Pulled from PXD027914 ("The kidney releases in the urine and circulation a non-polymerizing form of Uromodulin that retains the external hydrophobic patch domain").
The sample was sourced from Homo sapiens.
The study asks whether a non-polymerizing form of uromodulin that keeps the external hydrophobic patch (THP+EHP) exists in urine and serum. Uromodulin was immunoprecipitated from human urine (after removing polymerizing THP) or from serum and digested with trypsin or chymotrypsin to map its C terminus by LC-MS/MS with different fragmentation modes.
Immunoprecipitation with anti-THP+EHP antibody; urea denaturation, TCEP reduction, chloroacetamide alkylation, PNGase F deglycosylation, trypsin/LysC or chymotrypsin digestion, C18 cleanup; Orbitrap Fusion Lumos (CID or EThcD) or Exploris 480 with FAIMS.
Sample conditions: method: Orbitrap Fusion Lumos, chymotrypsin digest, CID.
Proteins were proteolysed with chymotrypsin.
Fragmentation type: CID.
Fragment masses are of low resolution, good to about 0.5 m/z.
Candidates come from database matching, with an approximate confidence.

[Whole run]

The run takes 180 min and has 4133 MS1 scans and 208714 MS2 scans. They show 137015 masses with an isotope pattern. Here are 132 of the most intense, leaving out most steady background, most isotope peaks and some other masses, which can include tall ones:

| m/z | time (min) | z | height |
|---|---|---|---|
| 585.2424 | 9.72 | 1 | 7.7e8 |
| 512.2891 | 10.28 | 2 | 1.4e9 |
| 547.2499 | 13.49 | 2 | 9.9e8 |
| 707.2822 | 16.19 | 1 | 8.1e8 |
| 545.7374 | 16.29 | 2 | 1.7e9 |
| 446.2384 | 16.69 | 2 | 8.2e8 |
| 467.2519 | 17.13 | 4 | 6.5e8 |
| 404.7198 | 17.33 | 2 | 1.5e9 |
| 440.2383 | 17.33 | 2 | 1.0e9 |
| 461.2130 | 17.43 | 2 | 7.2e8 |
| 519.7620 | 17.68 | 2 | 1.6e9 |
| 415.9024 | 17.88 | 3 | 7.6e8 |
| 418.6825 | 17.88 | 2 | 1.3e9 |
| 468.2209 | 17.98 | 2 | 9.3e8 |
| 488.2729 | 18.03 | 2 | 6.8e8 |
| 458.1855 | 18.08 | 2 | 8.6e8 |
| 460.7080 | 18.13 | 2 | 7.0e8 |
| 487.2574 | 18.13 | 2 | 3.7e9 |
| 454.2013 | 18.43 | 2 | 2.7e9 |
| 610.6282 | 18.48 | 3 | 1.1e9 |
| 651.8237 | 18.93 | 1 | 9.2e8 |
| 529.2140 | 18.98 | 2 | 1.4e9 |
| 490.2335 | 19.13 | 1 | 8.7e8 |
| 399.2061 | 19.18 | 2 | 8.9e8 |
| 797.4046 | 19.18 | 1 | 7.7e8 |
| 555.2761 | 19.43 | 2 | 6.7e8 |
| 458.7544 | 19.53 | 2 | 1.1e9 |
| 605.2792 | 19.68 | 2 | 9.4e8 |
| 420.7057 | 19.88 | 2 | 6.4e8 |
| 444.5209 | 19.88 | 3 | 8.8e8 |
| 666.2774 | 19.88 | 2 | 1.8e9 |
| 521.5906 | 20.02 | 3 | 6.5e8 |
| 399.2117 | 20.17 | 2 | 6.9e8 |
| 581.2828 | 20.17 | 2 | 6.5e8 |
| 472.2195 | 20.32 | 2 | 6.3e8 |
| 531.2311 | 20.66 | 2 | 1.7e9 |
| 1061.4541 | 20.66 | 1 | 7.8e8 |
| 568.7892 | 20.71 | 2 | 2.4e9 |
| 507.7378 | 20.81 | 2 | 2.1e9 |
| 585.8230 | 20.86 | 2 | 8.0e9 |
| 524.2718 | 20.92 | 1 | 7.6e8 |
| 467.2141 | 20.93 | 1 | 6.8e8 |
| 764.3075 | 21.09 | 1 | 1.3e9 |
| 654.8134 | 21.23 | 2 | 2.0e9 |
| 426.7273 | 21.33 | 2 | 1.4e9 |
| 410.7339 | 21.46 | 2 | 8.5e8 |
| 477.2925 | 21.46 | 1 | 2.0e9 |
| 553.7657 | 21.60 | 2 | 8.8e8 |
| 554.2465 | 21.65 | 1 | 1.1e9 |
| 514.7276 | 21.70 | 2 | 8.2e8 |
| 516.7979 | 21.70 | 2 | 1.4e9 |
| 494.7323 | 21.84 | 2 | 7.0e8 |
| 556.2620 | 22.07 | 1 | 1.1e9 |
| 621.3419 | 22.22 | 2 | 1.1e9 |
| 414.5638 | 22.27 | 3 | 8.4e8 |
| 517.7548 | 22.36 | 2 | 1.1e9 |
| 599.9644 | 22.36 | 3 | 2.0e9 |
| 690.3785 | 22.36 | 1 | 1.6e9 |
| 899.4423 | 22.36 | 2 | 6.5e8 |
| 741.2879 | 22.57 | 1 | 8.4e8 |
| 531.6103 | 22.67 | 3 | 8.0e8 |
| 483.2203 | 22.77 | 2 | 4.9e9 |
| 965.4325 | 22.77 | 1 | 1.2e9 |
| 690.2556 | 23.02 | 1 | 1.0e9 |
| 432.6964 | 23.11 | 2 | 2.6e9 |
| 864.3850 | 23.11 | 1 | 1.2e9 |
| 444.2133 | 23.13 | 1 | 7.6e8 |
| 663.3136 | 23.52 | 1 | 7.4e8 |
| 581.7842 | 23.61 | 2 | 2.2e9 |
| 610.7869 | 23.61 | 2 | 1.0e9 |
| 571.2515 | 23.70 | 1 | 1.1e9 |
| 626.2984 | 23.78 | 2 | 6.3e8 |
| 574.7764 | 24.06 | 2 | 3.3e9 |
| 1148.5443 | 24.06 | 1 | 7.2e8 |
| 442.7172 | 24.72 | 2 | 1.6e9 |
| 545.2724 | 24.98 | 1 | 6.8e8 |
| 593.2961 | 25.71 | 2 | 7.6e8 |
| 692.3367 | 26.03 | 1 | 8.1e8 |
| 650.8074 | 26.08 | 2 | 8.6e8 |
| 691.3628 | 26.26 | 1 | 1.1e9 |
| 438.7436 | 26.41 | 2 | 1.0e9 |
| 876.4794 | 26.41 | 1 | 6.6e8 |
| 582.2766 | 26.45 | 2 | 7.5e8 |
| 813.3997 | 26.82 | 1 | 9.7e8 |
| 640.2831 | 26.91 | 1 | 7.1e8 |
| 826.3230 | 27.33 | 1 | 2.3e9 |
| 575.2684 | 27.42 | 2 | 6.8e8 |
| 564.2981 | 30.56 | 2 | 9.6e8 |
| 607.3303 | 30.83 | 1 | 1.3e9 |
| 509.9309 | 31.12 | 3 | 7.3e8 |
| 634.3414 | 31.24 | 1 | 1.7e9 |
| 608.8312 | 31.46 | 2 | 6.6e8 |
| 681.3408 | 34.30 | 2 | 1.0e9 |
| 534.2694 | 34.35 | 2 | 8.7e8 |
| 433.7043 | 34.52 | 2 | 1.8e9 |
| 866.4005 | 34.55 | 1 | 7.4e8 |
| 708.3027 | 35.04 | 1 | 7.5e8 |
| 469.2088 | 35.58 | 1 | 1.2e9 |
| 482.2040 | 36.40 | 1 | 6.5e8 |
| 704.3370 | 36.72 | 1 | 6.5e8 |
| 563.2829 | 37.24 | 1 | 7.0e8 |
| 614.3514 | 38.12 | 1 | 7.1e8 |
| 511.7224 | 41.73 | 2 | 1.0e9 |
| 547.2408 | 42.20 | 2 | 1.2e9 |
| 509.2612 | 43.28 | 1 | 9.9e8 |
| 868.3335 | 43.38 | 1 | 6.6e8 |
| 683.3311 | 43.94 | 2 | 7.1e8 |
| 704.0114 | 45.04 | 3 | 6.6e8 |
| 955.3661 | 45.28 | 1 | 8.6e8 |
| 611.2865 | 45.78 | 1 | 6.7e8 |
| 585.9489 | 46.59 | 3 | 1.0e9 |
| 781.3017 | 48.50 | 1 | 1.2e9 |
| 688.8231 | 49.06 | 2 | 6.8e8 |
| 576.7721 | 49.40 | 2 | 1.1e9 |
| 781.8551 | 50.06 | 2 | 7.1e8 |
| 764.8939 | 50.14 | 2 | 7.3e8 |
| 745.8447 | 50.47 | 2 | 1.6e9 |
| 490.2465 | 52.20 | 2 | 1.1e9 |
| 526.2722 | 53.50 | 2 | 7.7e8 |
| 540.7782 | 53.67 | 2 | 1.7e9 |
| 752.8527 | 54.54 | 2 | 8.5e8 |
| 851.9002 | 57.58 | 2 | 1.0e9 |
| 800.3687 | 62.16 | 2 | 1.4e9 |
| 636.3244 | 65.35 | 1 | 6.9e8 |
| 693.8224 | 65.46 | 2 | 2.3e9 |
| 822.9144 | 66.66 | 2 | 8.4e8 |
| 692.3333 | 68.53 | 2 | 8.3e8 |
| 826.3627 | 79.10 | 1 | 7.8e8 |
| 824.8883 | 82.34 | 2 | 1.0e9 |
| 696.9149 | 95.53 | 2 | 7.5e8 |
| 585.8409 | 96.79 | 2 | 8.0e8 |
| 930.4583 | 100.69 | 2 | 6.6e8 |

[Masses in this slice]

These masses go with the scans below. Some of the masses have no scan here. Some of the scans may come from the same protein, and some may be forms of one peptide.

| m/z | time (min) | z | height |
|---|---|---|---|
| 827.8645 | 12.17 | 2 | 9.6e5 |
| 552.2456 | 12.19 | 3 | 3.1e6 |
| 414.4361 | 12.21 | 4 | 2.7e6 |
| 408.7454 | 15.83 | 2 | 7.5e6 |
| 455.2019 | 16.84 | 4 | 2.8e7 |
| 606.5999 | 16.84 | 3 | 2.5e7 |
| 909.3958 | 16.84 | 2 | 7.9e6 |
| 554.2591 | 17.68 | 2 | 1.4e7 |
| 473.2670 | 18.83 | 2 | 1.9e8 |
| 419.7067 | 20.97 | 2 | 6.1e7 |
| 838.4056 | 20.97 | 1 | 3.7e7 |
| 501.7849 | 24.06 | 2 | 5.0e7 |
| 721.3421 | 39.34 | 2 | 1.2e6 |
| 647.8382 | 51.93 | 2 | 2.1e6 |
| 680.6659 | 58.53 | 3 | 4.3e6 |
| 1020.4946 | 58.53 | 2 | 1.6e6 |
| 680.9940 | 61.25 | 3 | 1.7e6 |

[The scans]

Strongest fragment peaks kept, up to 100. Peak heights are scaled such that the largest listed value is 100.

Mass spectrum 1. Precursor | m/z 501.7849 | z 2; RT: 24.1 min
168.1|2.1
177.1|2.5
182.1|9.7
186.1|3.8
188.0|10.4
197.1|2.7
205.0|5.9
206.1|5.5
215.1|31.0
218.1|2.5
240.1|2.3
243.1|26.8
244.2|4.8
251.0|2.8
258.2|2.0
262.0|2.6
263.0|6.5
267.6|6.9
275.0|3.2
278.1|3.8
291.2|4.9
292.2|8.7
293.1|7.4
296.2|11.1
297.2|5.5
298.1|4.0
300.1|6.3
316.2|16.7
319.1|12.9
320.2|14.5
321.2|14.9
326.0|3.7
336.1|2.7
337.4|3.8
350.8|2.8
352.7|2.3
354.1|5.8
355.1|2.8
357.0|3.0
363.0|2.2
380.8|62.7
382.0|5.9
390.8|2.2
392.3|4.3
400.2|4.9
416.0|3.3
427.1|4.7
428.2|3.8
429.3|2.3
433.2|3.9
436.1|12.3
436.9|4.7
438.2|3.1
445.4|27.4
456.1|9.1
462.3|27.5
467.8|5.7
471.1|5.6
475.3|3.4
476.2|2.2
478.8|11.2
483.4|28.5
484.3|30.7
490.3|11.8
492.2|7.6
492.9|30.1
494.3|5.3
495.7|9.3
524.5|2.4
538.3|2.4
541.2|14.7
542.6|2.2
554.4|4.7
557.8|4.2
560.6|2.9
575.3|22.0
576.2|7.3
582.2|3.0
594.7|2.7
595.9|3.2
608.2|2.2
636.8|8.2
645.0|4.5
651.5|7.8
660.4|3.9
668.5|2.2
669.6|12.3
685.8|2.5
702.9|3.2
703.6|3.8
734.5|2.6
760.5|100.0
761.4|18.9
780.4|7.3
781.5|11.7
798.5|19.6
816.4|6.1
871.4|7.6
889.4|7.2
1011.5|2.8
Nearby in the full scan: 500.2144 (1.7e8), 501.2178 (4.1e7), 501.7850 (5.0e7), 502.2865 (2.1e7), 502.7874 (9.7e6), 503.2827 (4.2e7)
Peak identities: {"188.0": "y1-NH3", "205.0": "y1", "215.1": "a2", "243.1": "b2", "300.1": "b3", "316.2": "y2-H2O", "380.8": "y6^2", "445.4": "y7^2", "462.3": "y3", "492.9": "prec-H2O^2", "541.2": "b5", "575.3": "y4", "576.2": "y4+i", "669.6": "b6", "760.5": "y6", "761.4": "y6+i", "780.4": "b7-H2O", "781.5": "b7-NH3", "798.5": "b7", "871.4": "y7-H2O", "889.4": "y7"}
Possible sequences:
  LEGKIKEW | confident, 99%
Source protein: Keratin, type I cytoskeletal 10 (KRT10, P13645) (or a close relative), a common contaminant

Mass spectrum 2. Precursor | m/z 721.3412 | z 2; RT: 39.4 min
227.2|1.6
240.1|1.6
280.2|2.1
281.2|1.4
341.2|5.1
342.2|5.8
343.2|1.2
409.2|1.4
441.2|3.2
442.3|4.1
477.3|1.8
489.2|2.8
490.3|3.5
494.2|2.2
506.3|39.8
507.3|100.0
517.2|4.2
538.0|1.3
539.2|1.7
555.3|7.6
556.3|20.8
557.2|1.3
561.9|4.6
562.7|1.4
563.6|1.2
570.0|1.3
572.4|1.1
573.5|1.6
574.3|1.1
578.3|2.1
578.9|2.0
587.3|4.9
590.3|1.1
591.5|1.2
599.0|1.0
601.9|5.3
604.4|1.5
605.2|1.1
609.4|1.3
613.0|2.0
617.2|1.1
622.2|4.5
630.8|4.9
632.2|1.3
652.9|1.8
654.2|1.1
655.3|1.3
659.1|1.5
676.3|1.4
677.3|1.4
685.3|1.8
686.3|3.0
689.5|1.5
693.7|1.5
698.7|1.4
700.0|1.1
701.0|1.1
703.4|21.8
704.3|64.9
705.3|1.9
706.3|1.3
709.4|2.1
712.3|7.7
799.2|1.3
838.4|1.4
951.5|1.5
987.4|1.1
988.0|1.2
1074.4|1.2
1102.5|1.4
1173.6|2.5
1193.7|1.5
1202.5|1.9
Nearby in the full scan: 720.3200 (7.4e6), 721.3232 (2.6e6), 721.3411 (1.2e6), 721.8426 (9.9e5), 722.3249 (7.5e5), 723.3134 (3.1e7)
Peak identities: {"587.3": "b5-NH3", "630.8": "b11^2", "712.3": "prec-H2O^2", "1173.6": "b10"}
Possible sequences:
  TM[Oxidation]QNLNDRLASY | leaning, 70%
Source protein: Keratin, type I cytoskeletal 10 (KRT10, P13645) (or a close relative), a common contaminant, if the peptide is right

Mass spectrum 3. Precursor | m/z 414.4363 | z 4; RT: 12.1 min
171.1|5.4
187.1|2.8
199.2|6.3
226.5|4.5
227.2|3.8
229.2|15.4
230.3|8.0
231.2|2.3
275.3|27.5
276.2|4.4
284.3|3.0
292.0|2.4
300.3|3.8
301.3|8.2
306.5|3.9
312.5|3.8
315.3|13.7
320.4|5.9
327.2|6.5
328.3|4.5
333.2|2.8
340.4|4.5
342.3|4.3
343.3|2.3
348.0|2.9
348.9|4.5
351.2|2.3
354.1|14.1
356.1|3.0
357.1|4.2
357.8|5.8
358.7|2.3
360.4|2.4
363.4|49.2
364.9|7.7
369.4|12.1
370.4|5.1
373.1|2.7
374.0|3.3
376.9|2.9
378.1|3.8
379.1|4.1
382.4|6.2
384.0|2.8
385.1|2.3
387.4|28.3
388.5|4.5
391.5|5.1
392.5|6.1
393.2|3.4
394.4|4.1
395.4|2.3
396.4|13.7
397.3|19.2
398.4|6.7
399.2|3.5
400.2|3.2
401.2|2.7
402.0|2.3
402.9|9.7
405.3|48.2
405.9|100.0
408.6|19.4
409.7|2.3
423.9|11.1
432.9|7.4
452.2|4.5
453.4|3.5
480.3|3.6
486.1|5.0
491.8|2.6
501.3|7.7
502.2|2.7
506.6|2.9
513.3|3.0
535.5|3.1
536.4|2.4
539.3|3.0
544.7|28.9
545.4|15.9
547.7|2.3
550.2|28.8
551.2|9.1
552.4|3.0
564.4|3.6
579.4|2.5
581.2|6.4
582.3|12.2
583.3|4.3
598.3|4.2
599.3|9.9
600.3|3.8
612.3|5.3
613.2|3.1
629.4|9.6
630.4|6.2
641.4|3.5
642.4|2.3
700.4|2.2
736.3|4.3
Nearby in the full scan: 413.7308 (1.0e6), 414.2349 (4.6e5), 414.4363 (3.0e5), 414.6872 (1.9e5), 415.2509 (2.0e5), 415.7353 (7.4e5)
Peak identities: {"363.4": "y9^3 or b10-H2O^3", "387.4": "b7-H2O^2", "396.4": "b7^2", "423.9": "y7-H2O^2", "452.2": "b4", "550.2": "y4", "551.2": "y4+i", "736.3": "y6"}
Possible sequences:
  EKHGN[Deamidated]SHQGEPRDY | fairly confident, 90%
Source protein: Keratin, type I cytoskeletal 10 (KRT10, P13645) (or a close relative), a common contaminant

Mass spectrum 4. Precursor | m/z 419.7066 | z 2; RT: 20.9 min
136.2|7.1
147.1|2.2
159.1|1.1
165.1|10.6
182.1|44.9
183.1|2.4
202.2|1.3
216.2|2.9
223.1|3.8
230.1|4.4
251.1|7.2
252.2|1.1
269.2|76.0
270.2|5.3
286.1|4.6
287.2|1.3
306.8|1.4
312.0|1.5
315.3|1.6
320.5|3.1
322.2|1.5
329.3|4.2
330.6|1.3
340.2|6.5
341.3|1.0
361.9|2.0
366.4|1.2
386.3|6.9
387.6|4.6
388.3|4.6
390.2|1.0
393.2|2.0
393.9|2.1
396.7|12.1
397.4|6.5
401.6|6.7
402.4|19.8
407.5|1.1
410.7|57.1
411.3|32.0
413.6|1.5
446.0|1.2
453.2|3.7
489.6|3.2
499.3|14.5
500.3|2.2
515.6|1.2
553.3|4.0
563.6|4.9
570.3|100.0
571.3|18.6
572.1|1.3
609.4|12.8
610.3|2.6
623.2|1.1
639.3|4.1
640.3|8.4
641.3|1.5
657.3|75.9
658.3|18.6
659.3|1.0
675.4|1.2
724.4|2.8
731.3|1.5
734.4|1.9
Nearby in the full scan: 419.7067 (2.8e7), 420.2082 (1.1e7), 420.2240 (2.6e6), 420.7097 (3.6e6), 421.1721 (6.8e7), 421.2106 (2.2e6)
Peak identities: {"136.2": "imm Y", "165.1": "y1-NH3", "182.1": "y1", "230.1": "b2", "251.1": "y2-H2O", "269.2": "y2", "340.2": "y3", "386.3": "b3", "410.7": "prec-H2O^2", "453.2": "y4", "499.3": "b4", "500.3": "b4+i", "553.3": "b5-NH3", "570.3": "b5", "571.3": "b5+i", "609.4": "y5", "610.3": "y5+i", "639.3": "b6-H2O", "640.3": "b6-NH3", "641.3": "b6-NH3+i", "657.3": "b6", "658.3": "b6+i", "724.4": "y6"}
Possible sequences:
  NDRLASY | confident, 99%
Source protein: Keratin, type I cytoskeletal 10 (KRT10, P13645) (or a close relative), a common contaminant

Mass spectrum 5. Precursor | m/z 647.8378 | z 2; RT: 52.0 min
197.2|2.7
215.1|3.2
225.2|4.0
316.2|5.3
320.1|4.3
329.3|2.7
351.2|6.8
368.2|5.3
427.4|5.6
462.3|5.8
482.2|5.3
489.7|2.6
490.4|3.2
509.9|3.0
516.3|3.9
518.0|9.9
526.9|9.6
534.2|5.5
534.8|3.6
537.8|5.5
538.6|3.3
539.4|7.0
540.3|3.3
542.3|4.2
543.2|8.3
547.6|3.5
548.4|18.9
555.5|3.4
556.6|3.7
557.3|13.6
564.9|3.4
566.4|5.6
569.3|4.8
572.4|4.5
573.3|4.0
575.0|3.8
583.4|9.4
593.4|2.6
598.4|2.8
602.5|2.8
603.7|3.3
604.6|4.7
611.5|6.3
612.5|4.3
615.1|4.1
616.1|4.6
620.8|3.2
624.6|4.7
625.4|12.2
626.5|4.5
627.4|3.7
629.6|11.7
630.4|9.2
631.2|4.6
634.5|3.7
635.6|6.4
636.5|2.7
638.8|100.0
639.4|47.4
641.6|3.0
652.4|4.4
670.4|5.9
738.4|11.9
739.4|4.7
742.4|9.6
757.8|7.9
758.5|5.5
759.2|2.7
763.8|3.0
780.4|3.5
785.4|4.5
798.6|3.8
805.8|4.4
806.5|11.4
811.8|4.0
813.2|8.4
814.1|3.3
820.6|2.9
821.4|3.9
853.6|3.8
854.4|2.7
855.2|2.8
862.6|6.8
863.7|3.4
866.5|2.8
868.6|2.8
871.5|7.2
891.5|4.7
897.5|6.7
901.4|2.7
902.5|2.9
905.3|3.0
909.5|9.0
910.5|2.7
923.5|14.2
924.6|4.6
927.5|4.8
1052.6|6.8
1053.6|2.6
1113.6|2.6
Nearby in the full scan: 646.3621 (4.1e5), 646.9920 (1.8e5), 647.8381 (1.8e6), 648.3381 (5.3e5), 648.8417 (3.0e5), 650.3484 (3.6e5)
Peak identities: {"215.1": "a2", "225.2": "b2-H2O", "368.2": "y2", "518.0": "y8-H2O^2", "526.9": "y8^2", "539.4": "b5-H2O", "548.4": "b9-H2O^2", "557.3": "b5", "583.4": "y9^2", "625.4": "y4", "626.5": "y4+i", "638.8": "prec-H2O^2", "652.4": "b6-H2O", "670.4": "b6", "738.4": "y5", "739.4": "y5+i", "798.6": "b7", "866.5": "y6", "909.5": "b8-H2O", "923.5": "y7", "924.6": "y7+i", "927.5": "b8", "1052.6": "y8", "1053.6": "y8+i", "1113.6": "b9"}
Possible sequences:
  ELEGKIKEWY | confident, 99%
Source protein: Keratin, type I cytoskeletal 10 (KRT10, P13645) (or a close relative), a common contaminant

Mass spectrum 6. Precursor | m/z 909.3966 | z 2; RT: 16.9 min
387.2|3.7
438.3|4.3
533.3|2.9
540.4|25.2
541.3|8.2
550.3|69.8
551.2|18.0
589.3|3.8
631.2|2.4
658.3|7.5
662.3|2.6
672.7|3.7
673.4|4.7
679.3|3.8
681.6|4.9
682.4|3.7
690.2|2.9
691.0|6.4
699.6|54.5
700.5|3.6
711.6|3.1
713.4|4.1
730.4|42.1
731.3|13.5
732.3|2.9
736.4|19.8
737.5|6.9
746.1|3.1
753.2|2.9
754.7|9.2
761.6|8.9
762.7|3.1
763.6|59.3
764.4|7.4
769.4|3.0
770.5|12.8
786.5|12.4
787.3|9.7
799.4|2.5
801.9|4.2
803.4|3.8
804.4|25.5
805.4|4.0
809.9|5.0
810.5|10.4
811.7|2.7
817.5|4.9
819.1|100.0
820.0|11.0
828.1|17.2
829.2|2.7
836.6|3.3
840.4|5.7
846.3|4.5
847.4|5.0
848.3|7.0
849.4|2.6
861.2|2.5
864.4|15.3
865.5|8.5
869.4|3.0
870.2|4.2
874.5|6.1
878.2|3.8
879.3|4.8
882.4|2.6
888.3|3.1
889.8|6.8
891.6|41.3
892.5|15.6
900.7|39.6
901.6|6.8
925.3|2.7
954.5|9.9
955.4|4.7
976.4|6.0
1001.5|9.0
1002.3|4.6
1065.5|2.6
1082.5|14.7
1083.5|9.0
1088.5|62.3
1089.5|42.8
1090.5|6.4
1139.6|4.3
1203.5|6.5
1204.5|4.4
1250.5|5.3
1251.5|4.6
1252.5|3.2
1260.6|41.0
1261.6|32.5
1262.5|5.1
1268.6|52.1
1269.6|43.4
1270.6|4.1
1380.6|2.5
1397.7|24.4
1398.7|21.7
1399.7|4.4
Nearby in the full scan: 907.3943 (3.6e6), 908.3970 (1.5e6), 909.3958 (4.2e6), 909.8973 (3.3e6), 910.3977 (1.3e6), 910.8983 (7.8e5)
Peak identities: {"533.3": "y4-NH3", "540.4": "b4-H2O", "550.3": "y4", "551.2": "y4+i", "679.3": "y5", "699.6": "y12^2", "713.4": "b6-NH3", "730.4": "b6", "731.3": "b6+i", "736.4": "y6", "737.5": "y6+i", "761.6": "b13^2", "763.6": "y13^2", "799.4": "b7-H2O", "817.5": "b7", "819.1": "b14^2 or y14-H2O^2", "828.1": "y14^2", "847.4": "y7-NH3", "864.4": "y7", "865.5": "y7+i", "900.7": "prec-H2O^2", "954.5": "b8", "955.4": "b8+i", "1001.5": "y8", "1002.3": "y8+i", "1065.5": "b9-NH3", "1082.5": "b9", "1083.5": "b9+i", "1088.5": "y9", "1089.5": "y9+i", "1139.6": "b10", "1203.5": "y10", "1204.5": "y10+i", "1250.5": "b11-H2O", "1260.6": "y11", "1261.6": "y11+i", "1268.6": "b11", "1269.6": "b11+i", "1380.6": "y12-NH3", "1397.7": "y12", "1398.7": "y12+i"}
Possible sequences:
  YEKHGN[Deamidated]SHQGEPRDY | confident, 99%
Source protein: Keratin, type I cytoskeletal 10 (KRT10, P13645) (or a close relative), a common contaminant

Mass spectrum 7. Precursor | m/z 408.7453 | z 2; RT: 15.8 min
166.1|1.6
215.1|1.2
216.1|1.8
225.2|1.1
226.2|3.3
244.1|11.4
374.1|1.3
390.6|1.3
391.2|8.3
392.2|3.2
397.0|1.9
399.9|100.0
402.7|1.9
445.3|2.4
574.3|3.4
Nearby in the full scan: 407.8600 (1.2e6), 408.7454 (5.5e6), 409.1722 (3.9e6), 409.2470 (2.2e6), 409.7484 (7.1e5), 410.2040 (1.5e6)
Peak identities: {"226.2": "b2-NH3", "399.9": "prec-H2O^2", "445.3": "y4", "574.3": "y5"}
Possible sequences:
  ELEGKIK | leaning, 75%
Source protein: Keratin, type I cytoskeletal 10 (KRT10, P13645) (or a close relative), a common contaminant, if the peptide is right

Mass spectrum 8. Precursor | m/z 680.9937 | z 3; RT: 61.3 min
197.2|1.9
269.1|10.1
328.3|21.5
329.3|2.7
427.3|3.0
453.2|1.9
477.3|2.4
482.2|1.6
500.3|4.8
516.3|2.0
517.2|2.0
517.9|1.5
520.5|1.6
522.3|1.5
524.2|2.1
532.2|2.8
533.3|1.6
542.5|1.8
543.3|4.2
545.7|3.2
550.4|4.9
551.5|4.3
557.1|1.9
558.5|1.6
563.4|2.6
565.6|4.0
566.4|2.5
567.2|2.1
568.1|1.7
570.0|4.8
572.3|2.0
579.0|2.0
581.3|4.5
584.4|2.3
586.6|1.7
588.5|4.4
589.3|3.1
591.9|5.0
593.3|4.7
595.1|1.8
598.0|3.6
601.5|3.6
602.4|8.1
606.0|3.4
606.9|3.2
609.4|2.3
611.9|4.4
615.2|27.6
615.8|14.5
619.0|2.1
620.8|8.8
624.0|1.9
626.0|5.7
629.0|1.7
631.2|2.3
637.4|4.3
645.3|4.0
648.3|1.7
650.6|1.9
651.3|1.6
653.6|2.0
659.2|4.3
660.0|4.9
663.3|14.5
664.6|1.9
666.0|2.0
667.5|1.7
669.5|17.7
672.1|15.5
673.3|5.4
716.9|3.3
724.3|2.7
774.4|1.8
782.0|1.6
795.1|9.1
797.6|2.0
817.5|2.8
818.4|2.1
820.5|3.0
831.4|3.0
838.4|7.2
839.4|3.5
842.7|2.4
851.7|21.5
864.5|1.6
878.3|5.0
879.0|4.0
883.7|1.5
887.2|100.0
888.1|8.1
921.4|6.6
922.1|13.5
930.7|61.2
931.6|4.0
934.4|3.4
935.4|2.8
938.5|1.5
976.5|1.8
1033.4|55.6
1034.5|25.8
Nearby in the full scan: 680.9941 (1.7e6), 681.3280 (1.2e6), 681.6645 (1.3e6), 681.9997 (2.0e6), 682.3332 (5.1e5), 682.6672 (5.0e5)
Peak identities: {"269.1": "y2", "516.3": "b5", "598.0": "y10^2", "602.4": "b11^2", "609.4": "y5", "615.2": "b6", "620.8": "b17^3", "663.3": "y11^2", "716.9": "b13^2", "724.3": "y6", "795.1": "b14^2", "838.4": "y7", "839.4": "y7+i", "851.7": "b15^2", "887.2": "b16^2", "930.7": "b17^2"}
Possible sequences:
  SGNEKVTMQ[Deamidated]NLNDRLASY | tentative, 45%
  SGN[Deamidated]EKVTMQNLNDRLASY | doubtful, 30%
  SGNEKVTMQN[Deamidated]LNDRLASY | doubtful, 15%
Localization is not certain.
Source protein: Keratin, type I cytoskeletal 10 (KRT10, P13645) (or a close relative), a common contaminant

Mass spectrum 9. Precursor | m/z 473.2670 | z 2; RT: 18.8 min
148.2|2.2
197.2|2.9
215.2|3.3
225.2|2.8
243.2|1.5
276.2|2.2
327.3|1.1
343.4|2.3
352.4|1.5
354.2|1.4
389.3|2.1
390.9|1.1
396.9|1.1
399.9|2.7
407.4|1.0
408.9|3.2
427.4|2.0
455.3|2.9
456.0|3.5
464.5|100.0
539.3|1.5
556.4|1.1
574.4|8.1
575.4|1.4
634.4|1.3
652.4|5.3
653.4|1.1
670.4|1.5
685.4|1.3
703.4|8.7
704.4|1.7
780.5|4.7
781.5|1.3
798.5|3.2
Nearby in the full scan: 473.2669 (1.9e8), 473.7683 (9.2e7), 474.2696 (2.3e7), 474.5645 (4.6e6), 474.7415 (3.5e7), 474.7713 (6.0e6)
Compared with scan 5, this peptide measures about 349.14 Da lighter. Moved by the same mass, divided by the ion's charge: that scan's y4 to 276.2 (y2 here), y5 to 389.3 (y3 here), y7 to 574.4 (y5 here), y8 to 703.4 (y6 here), y9^2 to 408.9 (y7^2 here).
Peak identities: {"148.2": "y1", "215.2": "a2", "225.2": "b2-H2O", "276.2": "y2", "343.4": "y6-H2O^2", "389.3": "y3", "408.9": "y7^2", "464.5": "prec-H2O^2", "574.4": "y5", "575.4": "y5+i", "652.4": "b6-H2O", "703.4": "y6", "704.4": "y6+i", "780.5": "b7-H2O"}
Possible sequences:
  ELEGKIKE | confident, 99%
Source protein: Keratin, type I cytoskeletal 10 (KRT10, P13645) (or a close relative), a common contaminant

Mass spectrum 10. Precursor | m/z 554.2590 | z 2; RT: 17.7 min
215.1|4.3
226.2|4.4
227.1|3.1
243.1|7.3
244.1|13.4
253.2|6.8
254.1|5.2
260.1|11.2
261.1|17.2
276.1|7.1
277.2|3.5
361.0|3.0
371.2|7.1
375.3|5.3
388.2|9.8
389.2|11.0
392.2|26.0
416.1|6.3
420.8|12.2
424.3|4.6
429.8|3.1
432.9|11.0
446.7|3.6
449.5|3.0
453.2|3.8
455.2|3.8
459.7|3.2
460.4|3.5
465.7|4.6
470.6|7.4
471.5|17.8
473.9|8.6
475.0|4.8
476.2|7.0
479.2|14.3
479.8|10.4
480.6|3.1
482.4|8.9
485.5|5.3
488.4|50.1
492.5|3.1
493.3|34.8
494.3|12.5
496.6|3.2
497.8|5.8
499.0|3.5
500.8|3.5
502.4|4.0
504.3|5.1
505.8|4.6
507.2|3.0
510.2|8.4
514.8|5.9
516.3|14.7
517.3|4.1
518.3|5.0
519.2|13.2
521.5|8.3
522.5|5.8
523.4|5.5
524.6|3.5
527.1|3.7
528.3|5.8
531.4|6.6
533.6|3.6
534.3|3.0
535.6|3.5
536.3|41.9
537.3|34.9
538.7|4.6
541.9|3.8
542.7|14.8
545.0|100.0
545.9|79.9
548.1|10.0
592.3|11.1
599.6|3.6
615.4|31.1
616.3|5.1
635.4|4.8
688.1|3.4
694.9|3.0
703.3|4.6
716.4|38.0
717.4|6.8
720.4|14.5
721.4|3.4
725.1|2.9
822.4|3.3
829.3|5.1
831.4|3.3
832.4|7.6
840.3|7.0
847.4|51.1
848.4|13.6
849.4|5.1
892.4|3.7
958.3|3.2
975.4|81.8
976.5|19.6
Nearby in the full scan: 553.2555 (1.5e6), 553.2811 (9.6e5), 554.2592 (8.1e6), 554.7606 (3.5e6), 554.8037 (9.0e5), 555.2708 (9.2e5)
Peak identities: {"243.1": "y2-H2O", "244.1": "y2-NH3", "261.1": "y2", "371.2": "b4-NH3", "388.2": "b4", "392.2": "y3", "476.2": "y4-NH3", "482.4": "y8^2", "488.4": "b9^2", "493.3": "y4", "494.3": "y4+i", "516.3": "b5", "517.3": "b5+i", "545.0": "prec-H2O^2", "592.3": "y5", "615.4": "b6", "616.3": "b6+i", "703.3": "y6-NH3", "716.4": "b7", "717.4": "b7+i", "720.4": "y6", "721.4": "y6+i", "831.4": "y7-H2O", "832.4": "y7-NH3", "847.4": "b8", "848.4": "b8+i", "975.4": "b9", "976.5": "b9+i"}
Possible sequences:
  SGNEKVTMQN | confident, 99%
Source protein: Keratin, type I cytoskeletal 10 (KRT10, P13645) (or a close relative), a common contaminant

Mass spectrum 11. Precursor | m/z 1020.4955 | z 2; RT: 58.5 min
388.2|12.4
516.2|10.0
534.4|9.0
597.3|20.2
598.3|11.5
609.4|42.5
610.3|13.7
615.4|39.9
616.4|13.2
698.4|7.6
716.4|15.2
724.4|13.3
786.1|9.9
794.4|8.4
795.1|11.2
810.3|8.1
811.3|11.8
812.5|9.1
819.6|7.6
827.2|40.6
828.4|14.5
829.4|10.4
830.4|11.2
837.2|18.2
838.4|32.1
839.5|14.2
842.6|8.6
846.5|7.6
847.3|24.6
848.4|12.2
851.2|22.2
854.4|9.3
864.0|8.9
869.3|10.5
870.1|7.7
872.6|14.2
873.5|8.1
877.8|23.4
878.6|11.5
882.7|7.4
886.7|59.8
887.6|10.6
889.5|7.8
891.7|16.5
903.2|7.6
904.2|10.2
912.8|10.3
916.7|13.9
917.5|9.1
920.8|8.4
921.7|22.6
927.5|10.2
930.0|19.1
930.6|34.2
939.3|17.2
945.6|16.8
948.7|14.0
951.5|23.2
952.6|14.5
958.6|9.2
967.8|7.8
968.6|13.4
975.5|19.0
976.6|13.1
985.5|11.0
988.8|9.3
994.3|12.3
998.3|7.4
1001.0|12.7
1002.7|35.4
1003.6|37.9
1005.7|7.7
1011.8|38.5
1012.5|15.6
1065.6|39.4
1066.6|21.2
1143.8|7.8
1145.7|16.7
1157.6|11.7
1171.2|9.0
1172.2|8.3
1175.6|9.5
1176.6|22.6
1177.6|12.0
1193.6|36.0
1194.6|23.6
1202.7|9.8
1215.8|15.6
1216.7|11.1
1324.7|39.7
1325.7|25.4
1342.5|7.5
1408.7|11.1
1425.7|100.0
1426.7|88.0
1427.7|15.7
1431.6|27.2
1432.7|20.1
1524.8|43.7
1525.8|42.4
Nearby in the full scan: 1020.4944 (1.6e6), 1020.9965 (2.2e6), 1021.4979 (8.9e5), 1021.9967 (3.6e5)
Against scan 10, this peptide measures about 932.47 Da heavier. Recurring here: scan 10's b4, b5, b6, b7, b8 and b9. Moved by the same mass: scan 10's y2 to 1193.6 (y10 here), y3 to 1324.7 (y11 here), y4 to 1425.7 (y12 here), y5 to 1524.8 (y13 here).
Peak identities: {"388.2": "b4", "516.2": "b5", "597.3": "b6-H2O", "609.4": "y5", "610.3": "y5+i", "615.4": "b6", "616.4": "b6+i", "698.4": "b7-H2O", "716.4": "b7", "724.4": "y6", "827.2": "y14^2", "830.4": "b8-NH3", "838.4": "y7", "839.5": "y7+i", "847.3": "b8", "848.4": "b8+i", "886.7": "b16^2", "891.7": "y15^2", "951.5": "y8", "952.6": "y8+i", "975.5": "b9", "976.6": "b9+i", "1011.8": "prec-H2O^2", "1065.6": "y9", "1066.6": "y9+i", "1175.6": "y10-H2O", "1176.6": "y10-NH3", "1177.6": "y10-NH3+i", "1193.6": "y10", "1194.6": "y10+i", "1202.7": "b11", "1324.7": "y11", "1325.7": "y11+i", "1408.7": "y12-NH3", "1425.7": "y12", "1426.7": "y12+i", "1431.6": "b13", "1432.7": "b13+i", "1524.8": "y13", "1525.8": "y13+i"}
Possible sequences:
  SGNEKVTMQNLNDRLASY | confident, 99%
Source protein: Keratin, type I cytoskeletal 10 (KRT10, P13645) (or a close relative), a common contaminant

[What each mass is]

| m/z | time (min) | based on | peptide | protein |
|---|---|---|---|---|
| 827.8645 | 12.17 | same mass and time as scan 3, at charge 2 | EKHGN[Deamidated]SHQGEPRDY | KRT10 (or a close relative), a contaminant |
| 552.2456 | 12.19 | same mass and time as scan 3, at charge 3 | EKHGN[Deamidated]SHQGEPRDY | KRT10 (or a close relative), a contaminant |
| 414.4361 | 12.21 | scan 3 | EKHGN[Deamidated]SHQGEPRDY | KRT10 (or a close relative), a contaminant |
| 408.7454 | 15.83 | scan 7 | ELEGKIK (uncertain) | KRT10 (or a close relative), a contaminant, if the peptide is right |
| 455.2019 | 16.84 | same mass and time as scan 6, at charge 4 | YEKHGN[Deamidated]SHQGEPRDY | KRT10 (or a close relative), a contaminant |
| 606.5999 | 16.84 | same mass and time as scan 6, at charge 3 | YEKHGN[Deamidated]SHQGEPRDY | KRT10 (or a close relative), a contaminant |
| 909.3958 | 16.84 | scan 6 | YEKHGN[Deamidated]SHQGEPRDY | KRT10 (or a close relative), a contaminant |
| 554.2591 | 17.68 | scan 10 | SGNEKVTMQN | KRT10 (or a close relative), a contaminant |
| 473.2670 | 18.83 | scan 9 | ELEGKIKE | KRT10 (or a close relative), a contaminant |
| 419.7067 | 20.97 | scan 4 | NDRLASY | KRT10 (or a close relative), a contaminant |
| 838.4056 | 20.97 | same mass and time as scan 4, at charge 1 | NDRLASY | KRT10 (or a close relative), a contaminant |
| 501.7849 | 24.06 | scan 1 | LEGKIKEW | KRT10 (or a close relative), a contaminant |
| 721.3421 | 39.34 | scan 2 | TM[Oxidation]QNLNDRLASY (uncertain) | KRT10 (or a close relative), a contaminant, if the peptide is right |
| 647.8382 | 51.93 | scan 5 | ELEGKIKEWY | KRT10 (or a close relative), a contaminant |
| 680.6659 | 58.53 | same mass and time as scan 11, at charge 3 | SGNEKVTMQNLNDRLASY | KRT10 (or a close relative), a contaminant |
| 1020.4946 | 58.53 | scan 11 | SGNEKVTMQNLNDRLASY | KRT10 (or a close relative), a contaminant |
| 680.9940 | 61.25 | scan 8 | SGNEKVTMQ[Deamidated]NLNDRLASY (site uncertain) | KRT10 (or a close relative), a contaminant |

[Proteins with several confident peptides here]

- Scans 1, 3, 4, 5, 6, 8, 9, 10 and 11: 8 peptides of Keratin, type I cytoskeletal 10 (KRT10, P13645), a common contaminant. These scans cover residues 143-160 and 173-196 of its 584 residues. 3 of the peptides could also come from a close relative. Scans 2 and 7 may belong here too.